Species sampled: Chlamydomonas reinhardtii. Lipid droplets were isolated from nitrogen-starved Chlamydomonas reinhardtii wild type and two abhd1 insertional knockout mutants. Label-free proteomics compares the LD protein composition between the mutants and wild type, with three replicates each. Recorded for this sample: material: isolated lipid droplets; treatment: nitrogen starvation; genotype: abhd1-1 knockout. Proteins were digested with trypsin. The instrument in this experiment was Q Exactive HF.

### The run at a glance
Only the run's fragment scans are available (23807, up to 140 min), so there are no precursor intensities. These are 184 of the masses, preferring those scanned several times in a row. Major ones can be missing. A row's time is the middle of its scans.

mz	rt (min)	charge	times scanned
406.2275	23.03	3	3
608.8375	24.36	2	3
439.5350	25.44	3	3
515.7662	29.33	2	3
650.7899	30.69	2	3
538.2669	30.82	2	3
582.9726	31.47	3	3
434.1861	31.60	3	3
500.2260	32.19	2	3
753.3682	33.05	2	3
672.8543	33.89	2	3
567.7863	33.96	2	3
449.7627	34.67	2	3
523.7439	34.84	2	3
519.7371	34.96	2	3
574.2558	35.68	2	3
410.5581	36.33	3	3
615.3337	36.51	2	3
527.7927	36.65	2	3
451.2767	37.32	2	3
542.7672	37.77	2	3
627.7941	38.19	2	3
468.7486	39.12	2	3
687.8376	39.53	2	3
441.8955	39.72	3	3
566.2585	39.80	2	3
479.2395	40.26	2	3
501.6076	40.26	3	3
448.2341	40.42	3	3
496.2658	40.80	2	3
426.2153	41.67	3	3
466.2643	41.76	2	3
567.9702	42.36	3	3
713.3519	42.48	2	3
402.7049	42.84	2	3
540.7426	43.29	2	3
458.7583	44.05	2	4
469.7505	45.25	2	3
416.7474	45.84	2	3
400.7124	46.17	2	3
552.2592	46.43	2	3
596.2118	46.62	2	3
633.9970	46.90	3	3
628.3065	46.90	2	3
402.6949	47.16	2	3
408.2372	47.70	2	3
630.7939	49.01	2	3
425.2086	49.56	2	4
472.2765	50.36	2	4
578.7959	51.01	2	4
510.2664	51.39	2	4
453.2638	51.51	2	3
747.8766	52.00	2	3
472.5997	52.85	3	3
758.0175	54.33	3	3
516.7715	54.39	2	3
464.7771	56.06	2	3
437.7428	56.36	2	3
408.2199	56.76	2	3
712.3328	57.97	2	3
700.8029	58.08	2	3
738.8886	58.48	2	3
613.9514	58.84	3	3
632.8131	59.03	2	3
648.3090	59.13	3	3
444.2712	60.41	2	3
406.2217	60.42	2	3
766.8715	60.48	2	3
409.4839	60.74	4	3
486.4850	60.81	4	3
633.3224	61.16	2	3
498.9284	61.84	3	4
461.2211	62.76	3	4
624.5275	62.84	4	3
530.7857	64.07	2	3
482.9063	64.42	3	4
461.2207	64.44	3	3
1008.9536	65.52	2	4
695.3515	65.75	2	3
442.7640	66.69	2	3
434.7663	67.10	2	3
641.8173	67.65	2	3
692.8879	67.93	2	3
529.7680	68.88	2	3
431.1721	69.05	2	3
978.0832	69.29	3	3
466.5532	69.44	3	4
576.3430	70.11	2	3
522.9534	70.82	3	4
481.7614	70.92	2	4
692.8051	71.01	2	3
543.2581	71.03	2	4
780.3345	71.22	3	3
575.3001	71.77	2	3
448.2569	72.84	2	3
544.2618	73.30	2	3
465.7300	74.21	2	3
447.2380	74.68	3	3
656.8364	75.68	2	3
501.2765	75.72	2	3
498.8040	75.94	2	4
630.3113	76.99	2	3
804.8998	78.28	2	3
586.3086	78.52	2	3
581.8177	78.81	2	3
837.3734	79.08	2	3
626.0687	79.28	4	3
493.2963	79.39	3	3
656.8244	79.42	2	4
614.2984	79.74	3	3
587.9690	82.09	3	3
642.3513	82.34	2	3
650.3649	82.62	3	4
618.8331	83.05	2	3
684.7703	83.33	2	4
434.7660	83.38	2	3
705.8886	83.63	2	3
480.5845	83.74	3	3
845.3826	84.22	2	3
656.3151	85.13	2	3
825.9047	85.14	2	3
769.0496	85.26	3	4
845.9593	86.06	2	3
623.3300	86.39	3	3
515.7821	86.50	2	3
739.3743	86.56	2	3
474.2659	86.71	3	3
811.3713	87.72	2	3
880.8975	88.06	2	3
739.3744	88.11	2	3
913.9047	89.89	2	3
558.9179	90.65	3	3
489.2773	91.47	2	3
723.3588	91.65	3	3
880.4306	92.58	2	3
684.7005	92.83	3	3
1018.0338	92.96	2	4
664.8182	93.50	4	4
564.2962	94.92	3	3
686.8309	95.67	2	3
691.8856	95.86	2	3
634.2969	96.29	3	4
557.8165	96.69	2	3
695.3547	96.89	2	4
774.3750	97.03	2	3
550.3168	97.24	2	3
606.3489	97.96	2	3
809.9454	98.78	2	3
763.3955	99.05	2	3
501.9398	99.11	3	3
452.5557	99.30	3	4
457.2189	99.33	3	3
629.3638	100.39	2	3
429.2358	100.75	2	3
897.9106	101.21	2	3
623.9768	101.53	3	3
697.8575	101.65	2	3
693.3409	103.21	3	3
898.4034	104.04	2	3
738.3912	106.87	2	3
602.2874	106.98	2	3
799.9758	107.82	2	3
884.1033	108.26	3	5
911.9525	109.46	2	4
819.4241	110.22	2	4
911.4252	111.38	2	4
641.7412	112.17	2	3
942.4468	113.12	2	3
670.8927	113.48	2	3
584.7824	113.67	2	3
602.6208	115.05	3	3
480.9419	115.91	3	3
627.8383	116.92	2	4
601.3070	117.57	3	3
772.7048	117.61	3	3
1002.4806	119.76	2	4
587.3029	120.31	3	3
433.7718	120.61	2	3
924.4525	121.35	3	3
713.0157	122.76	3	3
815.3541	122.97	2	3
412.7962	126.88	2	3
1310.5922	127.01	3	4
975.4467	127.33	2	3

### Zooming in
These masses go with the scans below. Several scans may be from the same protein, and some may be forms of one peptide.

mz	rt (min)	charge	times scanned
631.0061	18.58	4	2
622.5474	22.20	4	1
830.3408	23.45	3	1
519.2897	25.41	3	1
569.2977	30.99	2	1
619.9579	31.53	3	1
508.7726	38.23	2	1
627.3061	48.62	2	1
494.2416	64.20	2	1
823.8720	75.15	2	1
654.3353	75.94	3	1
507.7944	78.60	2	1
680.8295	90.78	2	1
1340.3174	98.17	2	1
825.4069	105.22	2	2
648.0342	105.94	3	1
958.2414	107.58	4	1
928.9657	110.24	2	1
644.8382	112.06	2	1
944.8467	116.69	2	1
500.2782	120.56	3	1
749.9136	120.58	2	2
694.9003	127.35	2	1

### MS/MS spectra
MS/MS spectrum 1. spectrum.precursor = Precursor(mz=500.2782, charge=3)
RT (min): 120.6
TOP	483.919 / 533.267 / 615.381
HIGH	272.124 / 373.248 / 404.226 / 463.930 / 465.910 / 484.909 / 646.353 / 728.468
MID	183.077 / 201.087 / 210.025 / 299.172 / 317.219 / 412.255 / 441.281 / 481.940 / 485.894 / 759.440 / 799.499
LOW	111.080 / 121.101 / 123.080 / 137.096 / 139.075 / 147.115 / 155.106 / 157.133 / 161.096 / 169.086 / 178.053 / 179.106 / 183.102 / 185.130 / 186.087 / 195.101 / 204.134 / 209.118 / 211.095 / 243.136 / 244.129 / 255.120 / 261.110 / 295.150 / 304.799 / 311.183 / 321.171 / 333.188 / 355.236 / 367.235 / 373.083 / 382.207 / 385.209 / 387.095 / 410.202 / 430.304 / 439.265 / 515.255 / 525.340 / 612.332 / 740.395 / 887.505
Sequence: ALEQGIQLLEAASR, probability 99%
Source protein: SAM domain-containing protein (CHLRE_10g419950v5, A0A2K3D937)
Matched peaks: 157.133 = a2; 185.130 = b2; 272.124 = EAA internal; 299.172 = QGI internal; 333.188 = y3; 355.236 = IQL internal; 385.209 = LEAA internal; 404.226 = y4; 412.255 = GIQL internal; 515.255 = y5-H2O; 533.267 = y5; 612.332 = b6; 646.353 = y6; 740.395 = b7; 759.440 = y7; 887.505 = y8

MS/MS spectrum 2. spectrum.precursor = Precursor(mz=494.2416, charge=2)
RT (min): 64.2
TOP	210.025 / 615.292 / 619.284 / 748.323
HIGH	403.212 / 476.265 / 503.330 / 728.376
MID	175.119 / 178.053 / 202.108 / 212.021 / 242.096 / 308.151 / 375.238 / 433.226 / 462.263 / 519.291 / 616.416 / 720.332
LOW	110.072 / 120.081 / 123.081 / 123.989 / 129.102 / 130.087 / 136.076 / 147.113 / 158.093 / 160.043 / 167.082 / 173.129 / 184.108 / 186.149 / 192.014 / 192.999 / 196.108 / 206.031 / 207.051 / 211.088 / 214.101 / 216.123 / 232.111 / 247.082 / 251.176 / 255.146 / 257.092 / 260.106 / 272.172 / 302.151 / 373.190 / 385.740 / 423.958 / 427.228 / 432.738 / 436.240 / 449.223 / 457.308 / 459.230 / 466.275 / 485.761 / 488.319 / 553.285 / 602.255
Sequence: QMIPDMPR, probability 99%
Source protein: SAM domain-containing protein (CHLRE_10g419950v5, A0A2K3D937)
Matched peaks: 158.093 = y1-NH3; 175.119 = y1; 232.111 = a2; 242.096 = b2-H2O; 255.146 = y2-NH3; 260.106 = b2; 272.172 = y2; 308.151 = y5^2; 373.190 = b3; 403.212 = y3; 615.292 = y5; 728.376 = y6

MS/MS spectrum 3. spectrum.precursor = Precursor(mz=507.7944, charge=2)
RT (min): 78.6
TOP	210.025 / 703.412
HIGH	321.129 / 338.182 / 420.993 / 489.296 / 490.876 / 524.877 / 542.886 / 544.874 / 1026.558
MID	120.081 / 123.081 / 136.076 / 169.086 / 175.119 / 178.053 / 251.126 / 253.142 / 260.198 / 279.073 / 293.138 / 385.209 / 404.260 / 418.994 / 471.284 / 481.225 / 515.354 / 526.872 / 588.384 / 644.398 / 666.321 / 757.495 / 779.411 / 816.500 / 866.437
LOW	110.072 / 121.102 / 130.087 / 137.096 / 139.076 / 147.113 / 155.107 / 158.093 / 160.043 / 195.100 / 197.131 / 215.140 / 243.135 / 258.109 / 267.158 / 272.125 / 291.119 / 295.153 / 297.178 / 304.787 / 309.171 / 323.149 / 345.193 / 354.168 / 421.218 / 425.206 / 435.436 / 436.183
Sequence: GAELEAALLK, probability 90%
Source protein: D-lactate dehydrogenase (cytochrome) (CHLRE_06g288700v5, A8J2E9)
Matched peaks: 130.087 = y1-NH3; 147.113 = y1; 258.109 = b3; 260.198 = y2; 515.354 = y5; 644.398 = y6; 757.495 = y7

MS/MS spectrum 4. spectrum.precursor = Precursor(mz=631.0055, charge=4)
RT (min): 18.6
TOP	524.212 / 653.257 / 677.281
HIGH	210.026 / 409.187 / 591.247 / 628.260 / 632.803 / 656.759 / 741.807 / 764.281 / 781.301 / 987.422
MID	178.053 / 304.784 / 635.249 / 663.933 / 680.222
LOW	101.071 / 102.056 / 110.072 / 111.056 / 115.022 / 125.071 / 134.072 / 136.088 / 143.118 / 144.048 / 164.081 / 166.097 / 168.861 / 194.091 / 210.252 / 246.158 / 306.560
Sequence: VAESAEREDHGGDEEEQEDM(+31.99)AR, probability 35%
Source protein: SAM domain-containing protein (CHLRE_10g419950v5, A0A2K3D937), if the peptide is right
Matched peaks: 101.071 = imm(Q); 102.056 = imm(E); 110.072 = imm(H); 143.118 = a2; 246.158 = y2; 409.187 = y3; 524.212 = y4; 635.249 = y5-H2O; 653.257 = y5; 677.281 = b13^2; 741.807 = b14^2; 764.281 = y6-NH3; 781.301 = y6; 987.422 = b9

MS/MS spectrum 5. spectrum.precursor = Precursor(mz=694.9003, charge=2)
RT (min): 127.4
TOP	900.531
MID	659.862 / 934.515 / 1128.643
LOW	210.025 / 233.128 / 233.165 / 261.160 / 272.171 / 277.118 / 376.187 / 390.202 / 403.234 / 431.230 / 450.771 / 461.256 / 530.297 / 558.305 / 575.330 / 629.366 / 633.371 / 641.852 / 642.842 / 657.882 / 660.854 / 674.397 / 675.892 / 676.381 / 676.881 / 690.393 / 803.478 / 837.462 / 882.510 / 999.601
Sequence: IFEVPLGYVVPR, probability 99%
Source protein: Cytochrome c oxidase subunit (COX90, Q8LK22)
Matched peaks: 233.165 = a2; 261.160 = b2; 272.171 = y2; 277.118 = FE internal; 376.187 = FEV internal; 390.202 = b3; 431.230 = PLGY internal; 450.771 = y8^2; 530.297 = PLGYV internal; 629.366 = PLGYVV internal; 633.371 = y5; 690.393 = y6; 803.478 = y7; 900.531 = y8; 999.601 = y9; 1128.643 = y10

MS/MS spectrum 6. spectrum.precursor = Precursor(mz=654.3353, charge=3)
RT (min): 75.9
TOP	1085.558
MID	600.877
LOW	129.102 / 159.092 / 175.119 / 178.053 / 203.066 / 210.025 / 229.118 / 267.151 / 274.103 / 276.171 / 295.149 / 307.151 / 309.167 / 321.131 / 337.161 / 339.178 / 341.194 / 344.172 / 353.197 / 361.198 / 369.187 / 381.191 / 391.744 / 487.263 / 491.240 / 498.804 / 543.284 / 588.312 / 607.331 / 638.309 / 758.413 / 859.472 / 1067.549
Sequence: SDAVEVFKPETGLTPTNR, probability 99%
Source protein: Cytochrome b-c1 complex subunit Rieske, mitochondrial (risp, Q8HEB4)
Matched peaks: 175.119 = y1; 203.066 = b2; 229.118 = VE internal; 274.103 = b3; 276.171 = FK internal; 487.263 = y4; 543.284 = y10^2; 588.312 = y5; 607.331 = y11^2; 758.413 = y7; 859.472 = y8; 1067.549 = y10-H2O; 1085.558 = y10

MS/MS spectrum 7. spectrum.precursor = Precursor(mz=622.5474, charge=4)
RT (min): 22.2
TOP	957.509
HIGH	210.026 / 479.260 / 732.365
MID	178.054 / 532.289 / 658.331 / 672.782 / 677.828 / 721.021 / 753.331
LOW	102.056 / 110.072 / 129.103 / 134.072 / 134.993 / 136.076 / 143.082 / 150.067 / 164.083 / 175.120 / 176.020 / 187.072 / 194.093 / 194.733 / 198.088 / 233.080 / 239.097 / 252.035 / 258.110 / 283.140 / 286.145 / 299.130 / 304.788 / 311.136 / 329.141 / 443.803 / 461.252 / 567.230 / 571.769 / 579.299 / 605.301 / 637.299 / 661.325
Sequence: EGAAGEASKDGAAGSAAEPKAEAGGATR, probability 90%
Source protein: J domain-containing protein (CHLRE_06g260350v5, A0A2K3DMQ4)
Matched peaks: 102.056 = a1; 143.082 = AA internal; 175.120 = y1; 187.072 = b2; 258.110 = b3; 311.136 = b4-H2O; 329.141 = b4; 461.252 = y5; 479.260 = y10^2; 532.289 = y6; 579.299 = y12^2; 658.331 = y14^2; 661.325 = y7; 677.828 = y15-H2O^2; 732.365 = y8; 957.509 = y10

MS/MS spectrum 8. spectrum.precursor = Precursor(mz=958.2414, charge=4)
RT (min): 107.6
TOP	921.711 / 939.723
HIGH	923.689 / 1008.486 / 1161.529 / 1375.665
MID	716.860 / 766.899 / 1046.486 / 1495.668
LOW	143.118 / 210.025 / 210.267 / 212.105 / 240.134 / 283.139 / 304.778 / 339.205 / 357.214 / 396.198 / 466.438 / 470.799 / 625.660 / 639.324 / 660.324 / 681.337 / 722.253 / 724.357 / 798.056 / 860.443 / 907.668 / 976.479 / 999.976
Sequence: AVPNATATTISHAQPAAVLPTGTGNITLDADTVGHYQR, probability 60%
Source protein: SAM domain-containing protein (CHLRE_10g419950v5, A0A2K3D937), if the peptide is right
Matched peaks: 143.118 = a2; 240.134 = PAA internal; 283.139 = PNA internal; 339.205 = PAAV internal; 660.324 = y5; 860.443 = y7; 999.976 = y19-NH3^2; 1008.486 = y19^2; 1046.486 = y9; 1161.529 = y10; 1375.665 = y12

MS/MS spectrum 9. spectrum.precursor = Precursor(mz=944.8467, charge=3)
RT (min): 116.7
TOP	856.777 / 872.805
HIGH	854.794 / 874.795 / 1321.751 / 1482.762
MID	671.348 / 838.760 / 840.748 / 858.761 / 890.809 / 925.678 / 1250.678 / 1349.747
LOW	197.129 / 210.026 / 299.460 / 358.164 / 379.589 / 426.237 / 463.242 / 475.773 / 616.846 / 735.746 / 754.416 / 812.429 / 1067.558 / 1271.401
Sequence: ARGAVVEAPVAATGVPVYGGPAAVPHGYVV as its M+1 isotope, probability 60%
Source protein: SAM domain-containing protein (CHLRE_10g419950v5, A0A2K3D937), if the peptide is right
Matched peaks: 426.237 = b9^2; 475.773 = b10^2; 671.348 = y6; 754.416 = b8; 1250.678 = b14; 1321.751 = a15; 1349.747 = b15; 1482.762 = y15

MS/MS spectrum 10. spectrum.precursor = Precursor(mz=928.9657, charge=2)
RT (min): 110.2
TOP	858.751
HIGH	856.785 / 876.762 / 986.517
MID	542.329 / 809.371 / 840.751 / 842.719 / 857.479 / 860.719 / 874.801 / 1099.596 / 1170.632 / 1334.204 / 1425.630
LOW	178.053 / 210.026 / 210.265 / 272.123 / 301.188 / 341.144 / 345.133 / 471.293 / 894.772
Sequence: VGDATENALESEVAGLGPK, probability 90%
Source protein: SAM domain-containing protein (CHLRE_10g419950v5, A0A2K3D937)
Matched peaks: 272.123 = b3; 301.188 = y3; 471.293 = y5; 542.329 = y6; 857.479 = y9; 986.517 = y10; 1099.596 = y11; 1170.632 = y12; 1425.630 = b15-H2O

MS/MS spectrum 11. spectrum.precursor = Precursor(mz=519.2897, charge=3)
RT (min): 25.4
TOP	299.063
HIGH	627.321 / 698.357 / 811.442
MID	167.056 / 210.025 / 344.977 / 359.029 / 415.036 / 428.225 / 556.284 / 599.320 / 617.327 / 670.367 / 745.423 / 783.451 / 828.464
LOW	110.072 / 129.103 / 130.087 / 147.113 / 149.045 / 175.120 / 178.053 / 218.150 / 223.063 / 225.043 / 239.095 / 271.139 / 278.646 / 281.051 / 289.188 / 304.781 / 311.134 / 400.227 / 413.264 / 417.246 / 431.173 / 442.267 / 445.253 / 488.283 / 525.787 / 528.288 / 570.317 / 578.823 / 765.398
Sequence: RAAEQAALKEAQAAK, probability 99%
Source protein: Uncharacterized protein (CHLRE_05g244050v5, A0A2K3DS99)
Matched peaks: 129.103 = y1-H2O; 130.087 = y1-NH3; 147.113 = y1; 218.150 = y2; 271.139 = QAA internal; 278.646 = b5^2; 289.188 = y3; 417.246 = y4; 428.225 = b4; 442.267 = ALKE internal; 488.283 = y5; 525.787 = b10-H2O^2; 528.288 = a5; 556.284 = b5; 570.317 = b11^2; 599.320 = y6-H2O; 617.327 = y6; 627.321 = b6; 670.367 = a7; 698.357 = b7; 745.423 = y7; 783.451 = a8; 811.442 = b8

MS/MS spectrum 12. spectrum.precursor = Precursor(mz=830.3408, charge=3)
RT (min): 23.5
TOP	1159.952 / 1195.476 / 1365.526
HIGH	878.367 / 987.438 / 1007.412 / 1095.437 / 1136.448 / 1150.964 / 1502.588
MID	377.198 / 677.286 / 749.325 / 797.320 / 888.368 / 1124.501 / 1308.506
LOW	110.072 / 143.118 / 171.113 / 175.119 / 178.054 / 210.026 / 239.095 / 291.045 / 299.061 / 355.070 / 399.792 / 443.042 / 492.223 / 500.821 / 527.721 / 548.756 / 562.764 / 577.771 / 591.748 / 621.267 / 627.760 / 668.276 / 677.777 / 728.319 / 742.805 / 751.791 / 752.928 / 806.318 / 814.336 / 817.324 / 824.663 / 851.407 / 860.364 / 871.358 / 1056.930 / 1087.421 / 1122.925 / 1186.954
Sequence: VAESAEREDHGGDEEEQEDMAR, probability 99%
Source protein: SAM domain-containing protein (CHLRE_10g419950v5, A0A2K3D937)
Matched peaks: 110.072 = imm(H); 143.118 = a2; 171.113 = b2; 175.119 = y1; 377.198 = y3; 492.223 = y4; 621.267 = y5; 668.276 = b13-H2O^2; 677.286 = b13^2; 749.325 = y6; 751.791 = y13^2; 797.320 = b15-H2O^2; 824.663 = precursor-NH3^3; 860.364 = y7-H2O; 878.367 = y7; 987.438 = b9; 1007.412 = y8; 1056.930 = b19^2; 1095.437 = y19^2; 1124.501 = b10; 1136.448 = y9; 1150.964 = y20-H2O^2; 1159.952 = y20^2; 1186.954 = y21-NH3^2; 1195.476 = y21^2; 1308.506 = y11; 1365.526 = y12; 1502.588 = y13

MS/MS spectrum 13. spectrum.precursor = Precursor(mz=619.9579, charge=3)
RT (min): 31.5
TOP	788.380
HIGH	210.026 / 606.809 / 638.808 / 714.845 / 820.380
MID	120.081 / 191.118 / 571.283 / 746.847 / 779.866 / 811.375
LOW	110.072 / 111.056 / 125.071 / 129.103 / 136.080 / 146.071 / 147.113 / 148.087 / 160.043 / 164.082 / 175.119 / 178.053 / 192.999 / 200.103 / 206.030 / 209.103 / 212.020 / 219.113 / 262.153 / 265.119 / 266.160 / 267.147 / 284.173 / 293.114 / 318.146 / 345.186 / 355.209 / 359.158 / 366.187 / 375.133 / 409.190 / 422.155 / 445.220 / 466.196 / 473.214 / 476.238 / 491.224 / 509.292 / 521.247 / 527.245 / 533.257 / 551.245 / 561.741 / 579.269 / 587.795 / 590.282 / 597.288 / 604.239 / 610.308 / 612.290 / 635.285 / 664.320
Sequence: AFFTDKRENNPEM(+15.99)SR, probability 99%
Source protein: Uncharacterized protein (CHLRE_07g349200v5, A0A2K3DL49)
Matched peaks: 120.081 = imm(F); 175.119 = y1; 191.118 = a2; 219.113 = b2; 262.153 = y2; 318.146 = y5^2; 366.187 = b3; 409.190 = y3; 571.283 = y5-CH4SO; 606.809 = y10-CH4SO^2; 612.290 = b10^2; 635.285 = y5; 638.808 = y10^2; 714.845 = y12-CH4SO^2; 746.847 = y12^2; 788.380 = y13-CH4SO^2; 811.375 = y13-H2O^2; 820.380 = y13^2

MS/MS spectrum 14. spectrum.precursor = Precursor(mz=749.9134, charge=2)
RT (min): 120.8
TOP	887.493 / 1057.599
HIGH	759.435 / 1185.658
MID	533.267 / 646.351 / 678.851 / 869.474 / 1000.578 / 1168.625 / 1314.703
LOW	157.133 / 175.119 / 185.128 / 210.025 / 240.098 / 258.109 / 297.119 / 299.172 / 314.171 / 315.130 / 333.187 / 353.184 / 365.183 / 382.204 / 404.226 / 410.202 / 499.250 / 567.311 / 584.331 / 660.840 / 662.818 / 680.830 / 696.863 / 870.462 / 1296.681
The same neutral mass as scan 1, in a different charge state and at about the same time. Shared peaks include scan 1's b2, y3, y4, y5, y6, y7 and y8.
Sequence: ALEQGIQLLEAASR, probability 99%
Source protein: SAM domain-containing protein (CHLRE_10g419950v5, A0A2K3D937)
Matched peaks: 157.133 = a2; 175.119 = y1; 185.128 = b2; 240.098 = EQ-H2O internal; 258.109 = EQ internal; 297.119 = EQG-H2O internal; 299.172 = QGI internal; 314.171 = b3; 315.130 = EQG internal; 333.187 = y3; 404.226 = y4; 499.250 = b5; 533.267 = y5; 584.331 = y11-H2O^2; 646.351 = y6; 759.435 = y7; 870.462 = y8-NH3; 887.493 = y8; 1000.578 = y9; 1057.599 = y10; 1168.625 = y11-NH3; 1185.658 = y11; 1296.681 = y12-H2O; 1314.703 = y12

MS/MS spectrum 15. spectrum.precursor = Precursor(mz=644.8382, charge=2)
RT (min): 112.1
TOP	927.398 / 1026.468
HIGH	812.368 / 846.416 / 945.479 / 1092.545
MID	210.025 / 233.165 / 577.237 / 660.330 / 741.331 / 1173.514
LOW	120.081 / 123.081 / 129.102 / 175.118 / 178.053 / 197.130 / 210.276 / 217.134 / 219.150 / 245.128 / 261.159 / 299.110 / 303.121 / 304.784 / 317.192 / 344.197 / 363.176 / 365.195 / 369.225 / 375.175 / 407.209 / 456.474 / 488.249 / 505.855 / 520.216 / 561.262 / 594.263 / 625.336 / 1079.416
Sequence: VPFVWVEDAAR, probability 99%
Source protein: Ketoreductase domain-containing protein (CHLRE_10g442200v5, A8II92)
Matched peaks: 120.081 = imm(F); 175.118 = y1; 197.130 = b2; 317.192 = y3; 344.197 = b3; 561.262 = y5; 660.330 = y6; 846.416 = y7; 945.479 = y8; 1092.545 = y9

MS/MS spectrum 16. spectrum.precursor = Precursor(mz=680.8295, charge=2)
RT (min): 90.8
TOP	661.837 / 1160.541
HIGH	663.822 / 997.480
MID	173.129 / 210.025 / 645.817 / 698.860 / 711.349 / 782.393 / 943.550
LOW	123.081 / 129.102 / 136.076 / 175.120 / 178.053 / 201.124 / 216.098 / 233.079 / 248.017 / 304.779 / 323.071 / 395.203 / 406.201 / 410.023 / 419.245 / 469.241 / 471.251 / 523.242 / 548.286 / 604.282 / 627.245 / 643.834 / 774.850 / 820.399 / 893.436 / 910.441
Sequence: TVYSQAYELMR, probability 99%
Source protein: SAM domain-containing protein (CHLRE_10g419950v5, A0A2K3D937)
Matched peaks: 136.076 = imm(Y); 173.129 = a2; 175.120 = y1; 201.124 = b2; 216.098 = SQ internal; 406.201 = YEL internal; 419.245 = y3; 548.286 = y4; 711.349 = y5; 782.393 = y6; 910.441 = y7; 997.480 = y8; 1160.541 = y9

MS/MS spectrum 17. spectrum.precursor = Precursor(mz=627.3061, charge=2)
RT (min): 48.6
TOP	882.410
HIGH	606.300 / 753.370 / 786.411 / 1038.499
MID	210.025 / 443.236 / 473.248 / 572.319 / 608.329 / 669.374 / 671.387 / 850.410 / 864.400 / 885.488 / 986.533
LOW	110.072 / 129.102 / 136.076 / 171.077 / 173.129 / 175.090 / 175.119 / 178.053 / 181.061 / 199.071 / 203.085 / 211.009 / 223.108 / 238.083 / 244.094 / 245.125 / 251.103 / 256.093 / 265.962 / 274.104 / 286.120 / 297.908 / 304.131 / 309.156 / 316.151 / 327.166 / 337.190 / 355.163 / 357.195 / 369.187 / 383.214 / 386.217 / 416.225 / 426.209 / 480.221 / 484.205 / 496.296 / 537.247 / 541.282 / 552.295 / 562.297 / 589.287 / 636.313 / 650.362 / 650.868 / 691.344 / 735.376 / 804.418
Sequence: MATVDVVGSAM(+15.99)R as its M+1 isotope, probability 90%
Source protein: SAM domain-containing protein (CHLRE_10g419950v5, A0A2K3D937)
Matched peaks: 175.090 = a2; 175.119 = y1; 203.085 = b2; 286.120 = b3-H2O; 304.131 = b3; 416.225 = y4-CH4SO; 473.248 = y5-CH4SO; 480.221 = y4; 537.247 = y5; 636.313 = y6; 671.387 = y7-CH4SO; 735.376 = y7; 786.411 = y8-CH4SO; 850.410 = y8; 986.533 = y10-CH4SO

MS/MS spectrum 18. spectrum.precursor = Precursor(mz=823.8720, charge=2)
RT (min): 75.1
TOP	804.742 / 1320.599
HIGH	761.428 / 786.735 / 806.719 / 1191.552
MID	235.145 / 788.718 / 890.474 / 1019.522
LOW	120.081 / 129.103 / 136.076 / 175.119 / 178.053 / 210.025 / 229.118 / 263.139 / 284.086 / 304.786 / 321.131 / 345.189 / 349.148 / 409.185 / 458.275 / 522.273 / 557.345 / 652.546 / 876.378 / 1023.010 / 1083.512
Sequence: YVEGDEEGFVISM(+15.99)R, probability 90%
Source protein: J domain-containing protein (CHLRE_06g260350v5, A0A2K3DMQ4)
Matched peaks: 120.081 = imm(F); 136.076 = imm(Y); 175.119 = y1; 235.145 = a2; 263.139 = b2; 345.189 = y3-CH4SO; 409.185 = y3; 458.275 = y4-CH4SO; 522.273 = y4; 761.428 = y7-CH4SO; 890.474 = y8-CH4SO; 1083.512 = y9; 1320.599 = y12-CH4SO

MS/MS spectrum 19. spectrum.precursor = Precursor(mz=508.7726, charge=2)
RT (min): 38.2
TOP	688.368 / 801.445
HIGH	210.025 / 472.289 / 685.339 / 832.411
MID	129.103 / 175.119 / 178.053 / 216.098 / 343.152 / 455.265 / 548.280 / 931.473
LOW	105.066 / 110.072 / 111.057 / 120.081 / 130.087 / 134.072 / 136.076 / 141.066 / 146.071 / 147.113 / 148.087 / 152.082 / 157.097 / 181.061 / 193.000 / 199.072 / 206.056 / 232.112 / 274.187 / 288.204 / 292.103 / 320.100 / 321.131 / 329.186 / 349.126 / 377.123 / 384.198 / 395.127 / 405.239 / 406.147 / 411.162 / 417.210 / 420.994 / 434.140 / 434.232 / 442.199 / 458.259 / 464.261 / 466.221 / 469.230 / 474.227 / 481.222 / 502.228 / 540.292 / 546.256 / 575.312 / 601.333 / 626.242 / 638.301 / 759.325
Sequence: SQISEPSLR, probability 99%
Source protein: D-lactate dehydrogenase (cytochrome) (CHLRE_06g288700v5, A8J2E9)
Matched peaks: 175.119 = y1; 199.072 = b2-NH3; 216.098 = b2; 288.204 = y2; 329.186 = b3; 455.265 = y4-NH3; 472.289 = y4; 601.333 = y5; 688.368 = y6; 801.445 = y7

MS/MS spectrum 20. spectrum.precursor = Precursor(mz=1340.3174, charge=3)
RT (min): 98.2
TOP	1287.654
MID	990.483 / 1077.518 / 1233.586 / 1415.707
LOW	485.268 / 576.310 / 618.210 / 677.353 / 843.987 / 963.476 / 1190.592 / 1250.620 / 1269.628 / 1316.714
Sequence: SLVNALAPKPEPVEGEPEPM(+15.99)EEDGAGAPLSPSETSATAAR as its M+1 isotope, probability 55%
Source protein: SAM domain-containing protein (CHLRE_10g419950v5, A0A2K3D937), if the peptide is right
Matched peaks: 485.268 = b5; 576.310 = y6; 618.210 = PM(+15.99)EED internal; 677.353 = y7; 990.483 = y10; 1077.518 = y11; 1190.592 = y12; 1269.628 = y13-H2O; 1287.654 = y13; 1415.707 = y15

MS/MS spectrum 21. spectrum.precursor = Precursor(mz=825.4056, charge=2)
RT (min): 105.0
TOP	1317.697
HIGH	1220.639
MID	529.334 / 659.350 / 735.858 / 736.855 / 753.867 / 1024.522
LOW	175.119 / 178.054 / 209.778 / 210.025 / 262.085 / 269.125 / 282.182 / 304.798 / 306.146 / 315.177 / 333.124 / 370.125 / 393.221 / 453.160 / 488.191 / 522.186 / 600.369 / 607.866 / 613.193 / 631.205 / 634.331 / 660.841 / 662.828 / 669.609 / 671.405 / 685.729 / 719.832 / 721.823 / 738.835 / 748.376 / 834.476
Sequence: M(+15.99)NAPPVYLNPFTNR, probability 99%
Source protein: Cytochrome c oxidase subunit (COX90, Q8LK22)
Matched peaks: 175.119 = y1; 262.085 = b2; 269.125 = b3-CH4SO; 333.124 = b3; 634.331 = y5; 659.350 = y11^2; 748.376 = y6; 1024.522 = y8; 1220.639 = y10; 1317.697 = y11

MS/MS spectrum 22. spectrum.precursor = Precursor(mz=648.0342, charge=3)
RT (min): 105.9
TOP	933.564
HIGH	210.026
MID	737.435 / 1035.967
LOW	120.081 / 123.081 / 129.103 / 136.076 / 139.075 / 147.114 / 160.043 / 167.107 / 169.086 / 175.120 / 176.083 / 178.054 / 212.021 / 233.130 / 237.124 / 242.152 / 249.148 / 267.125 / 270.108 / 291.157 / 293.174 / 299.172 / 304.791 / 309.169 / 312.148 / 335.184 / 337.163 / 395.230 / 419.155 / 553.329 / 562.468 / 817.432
Sequence: QGLLQPGDVTPVALHGALR, probability 90%
Source protein: Alkyl transferase (CHLRE_06g263289v5, A0A2K3DMU4)
Matched peaks: 175.120 = y1; 242.152 = LQ internal; 270.108 = PGD internal; 299.172 = b3; 395.230 = b4-NH3; 933.564 = y9

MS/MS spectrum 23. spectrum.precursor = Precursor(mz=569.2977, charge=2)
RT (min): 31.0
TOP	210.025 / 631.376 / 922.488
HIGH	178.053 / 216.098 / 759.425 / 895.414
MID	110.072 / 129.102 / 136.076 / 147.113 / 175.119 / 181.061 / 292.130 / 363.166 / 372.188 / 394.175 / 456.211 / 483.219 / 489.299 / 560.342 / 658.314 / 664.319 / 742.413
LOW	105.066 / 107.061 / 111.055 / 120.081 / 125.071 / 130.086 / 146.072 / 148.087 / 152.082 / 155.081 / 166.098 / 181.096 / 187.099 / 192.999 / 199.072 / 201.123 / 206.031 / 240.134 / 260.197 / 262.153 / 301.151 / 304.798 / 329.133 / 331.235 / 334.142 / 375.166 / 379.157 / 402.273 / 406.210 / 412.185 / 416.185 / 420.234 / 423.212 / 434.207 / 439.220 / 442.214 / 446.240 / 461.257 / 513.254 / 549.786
Sequence: SQYQAASAAIK, probability 99%
Source protein: J domain-containing protein (CHLRE_06g260350v5, A0A2K3DMQ4)
Matched peaks: 129.102 = y1-H2O; 130.086 = y1-NH3; 136.076 = imm(Y); 147.113 = y1; 199.072 = b2-NH3; 216.098 = b2; 260.197 = y2; 292.130 = QY internal; 301.151 = AASA internal; 331.235 = y3; 363.166 = YQA internal; 379.157 = b3; 402.273 = y4; 434.207 = YQAA internal; 489.299 = y5; 560.342 = y6; 631.376 = y7; 742.413 = y8-NH3; 759.425 = y8; 922.488 = y9

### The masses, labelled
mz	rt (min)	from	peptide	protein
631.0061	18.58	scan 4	VAESAEREDHGGDEEEQEDM(+31.99)AR (only a guess)	SAM domain-containing protein (A0A2K3D937), if the peptide is right
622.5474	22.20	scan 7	EGAAGEASKDGAAGSAAEPKAEAGGATR	J domain-containing protein (A0A2K3DMQ4)
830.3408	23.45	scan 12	VAESAEREDHGGDEEEQEDMAR	SAM domain-containing protein (A0A2K3D937)
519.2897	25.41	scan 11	RAAEQAALKEAQAAK	Uncharacterized protein (A0A2K3DS99)
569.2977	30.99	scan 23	SQYQAASAAIK	J domain-containing protein (A0A2K3DMQ4)
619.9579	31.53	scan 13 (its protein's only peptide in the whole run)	AFFTDKRENNPEM(+15.99)SR	Uncharacterized protein (A0A2K3DL49) (rests on one peptide)
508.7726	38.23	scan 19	SQISEPSLR	D-lactate dehydrogenase (cytochrome) (A8J2E9)
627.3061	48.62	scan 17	MATVDVVGSAM(+15.99)R as its M+1 isotope	SAM domain-containing protein (A0A2K3D937)
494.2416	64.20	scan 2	QMIPDMPR	SAM domain-containing protein (A0A2K3D937)
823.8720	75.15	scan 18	YVEGDEEGFVISM(+15.99)R	J domain-containing protein (A0A2K3DMQ4)
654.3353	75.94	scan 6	SDAVEVFKPETGLTPTNR	risp
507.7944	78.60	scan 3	GAELEAALLK	D-lactate dehydrogenase (cytochrome) (A8J2E9)
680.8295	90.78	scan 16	TVYSQAYELMR	SAM domain-containing protein (A0A2K3D937)
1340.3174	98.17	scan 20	SLVNALAPKPEPVEGEPEPM(+15.99)EEDGAGAPLSPSETSATAAR as its M+1 isotope (uncertain)	SAM domain-containing protein (A0A2K3D937), if the peptide is right
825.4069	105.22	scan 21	M(+15.99)NAPPVYLNPFTNR	COX90
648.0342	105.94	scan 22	QGLLQPGDVTPVALHGALR	Alkyl transferase (A0A2K3DMU4)
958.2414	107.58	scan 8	AVPNATATTISHAQPAAVLPTGTGNITLDADTVGHYQR (uncertain)	SAM domain-containing protein (A0A2K3D937), if the peptide is right
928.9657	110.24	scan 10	VGDATENALESEVAGLGPK	SAM domain-containing protein (A0A2K3D937)
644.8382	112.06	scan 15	VPFVWVEDAAR	Ketoreductase domain-containing protein (A8II92)
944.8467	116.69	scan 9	ARGAVVEAPVAATGVPVYGGPAAVPHGYVV as its M+1 isotope (uncertain)	SAM domain-containing protein (A0A2K3D937), if the peptide is right
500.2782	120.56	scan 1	ALEQGIQLLEAASR	SAM domain-containing protein (A0A2K3D937)
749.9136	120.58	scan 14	ALEQGIQLLEAASR	SAM domain-containing protein (A0A2K3D937)
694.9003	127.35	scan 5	IFEVPLGYVVPR	COX90

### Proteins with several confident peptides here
- Scans 1, 2, 10, 12, 14, 16 and 17: 6 peptides of SAM domain-containing protein (CHLRE_10g419950v5, A0A2K3D937). These scans cover residues 122-143, 335-353, 362-372, 377-402 and 444-451 of its 576 residues. Scans 4, 8, 9 and 20 may belong here too.
- Scans 3 and 19: 2 peptides of D-lactate dehydrogenase (cytochrome) (CHLRE_06g288700v5, A8J2E9). These scans cover residues 921-930 and 952-960 of its 1095 residues.
- Scans 5 and 21: 2 peptides of Cytochrome c oxidase subunit (COX90, Q8LK22). These scans cover residues 22-33 and 78-91 of its 105 residues.
- Scans 7, 18 and 23: 3 peptides of J domain-containing protein (CHLRE_06g260350v5, A0A2K3DMQ4). These scans cover residues 295-308, 359-369 and 398-425 of its 563 residues.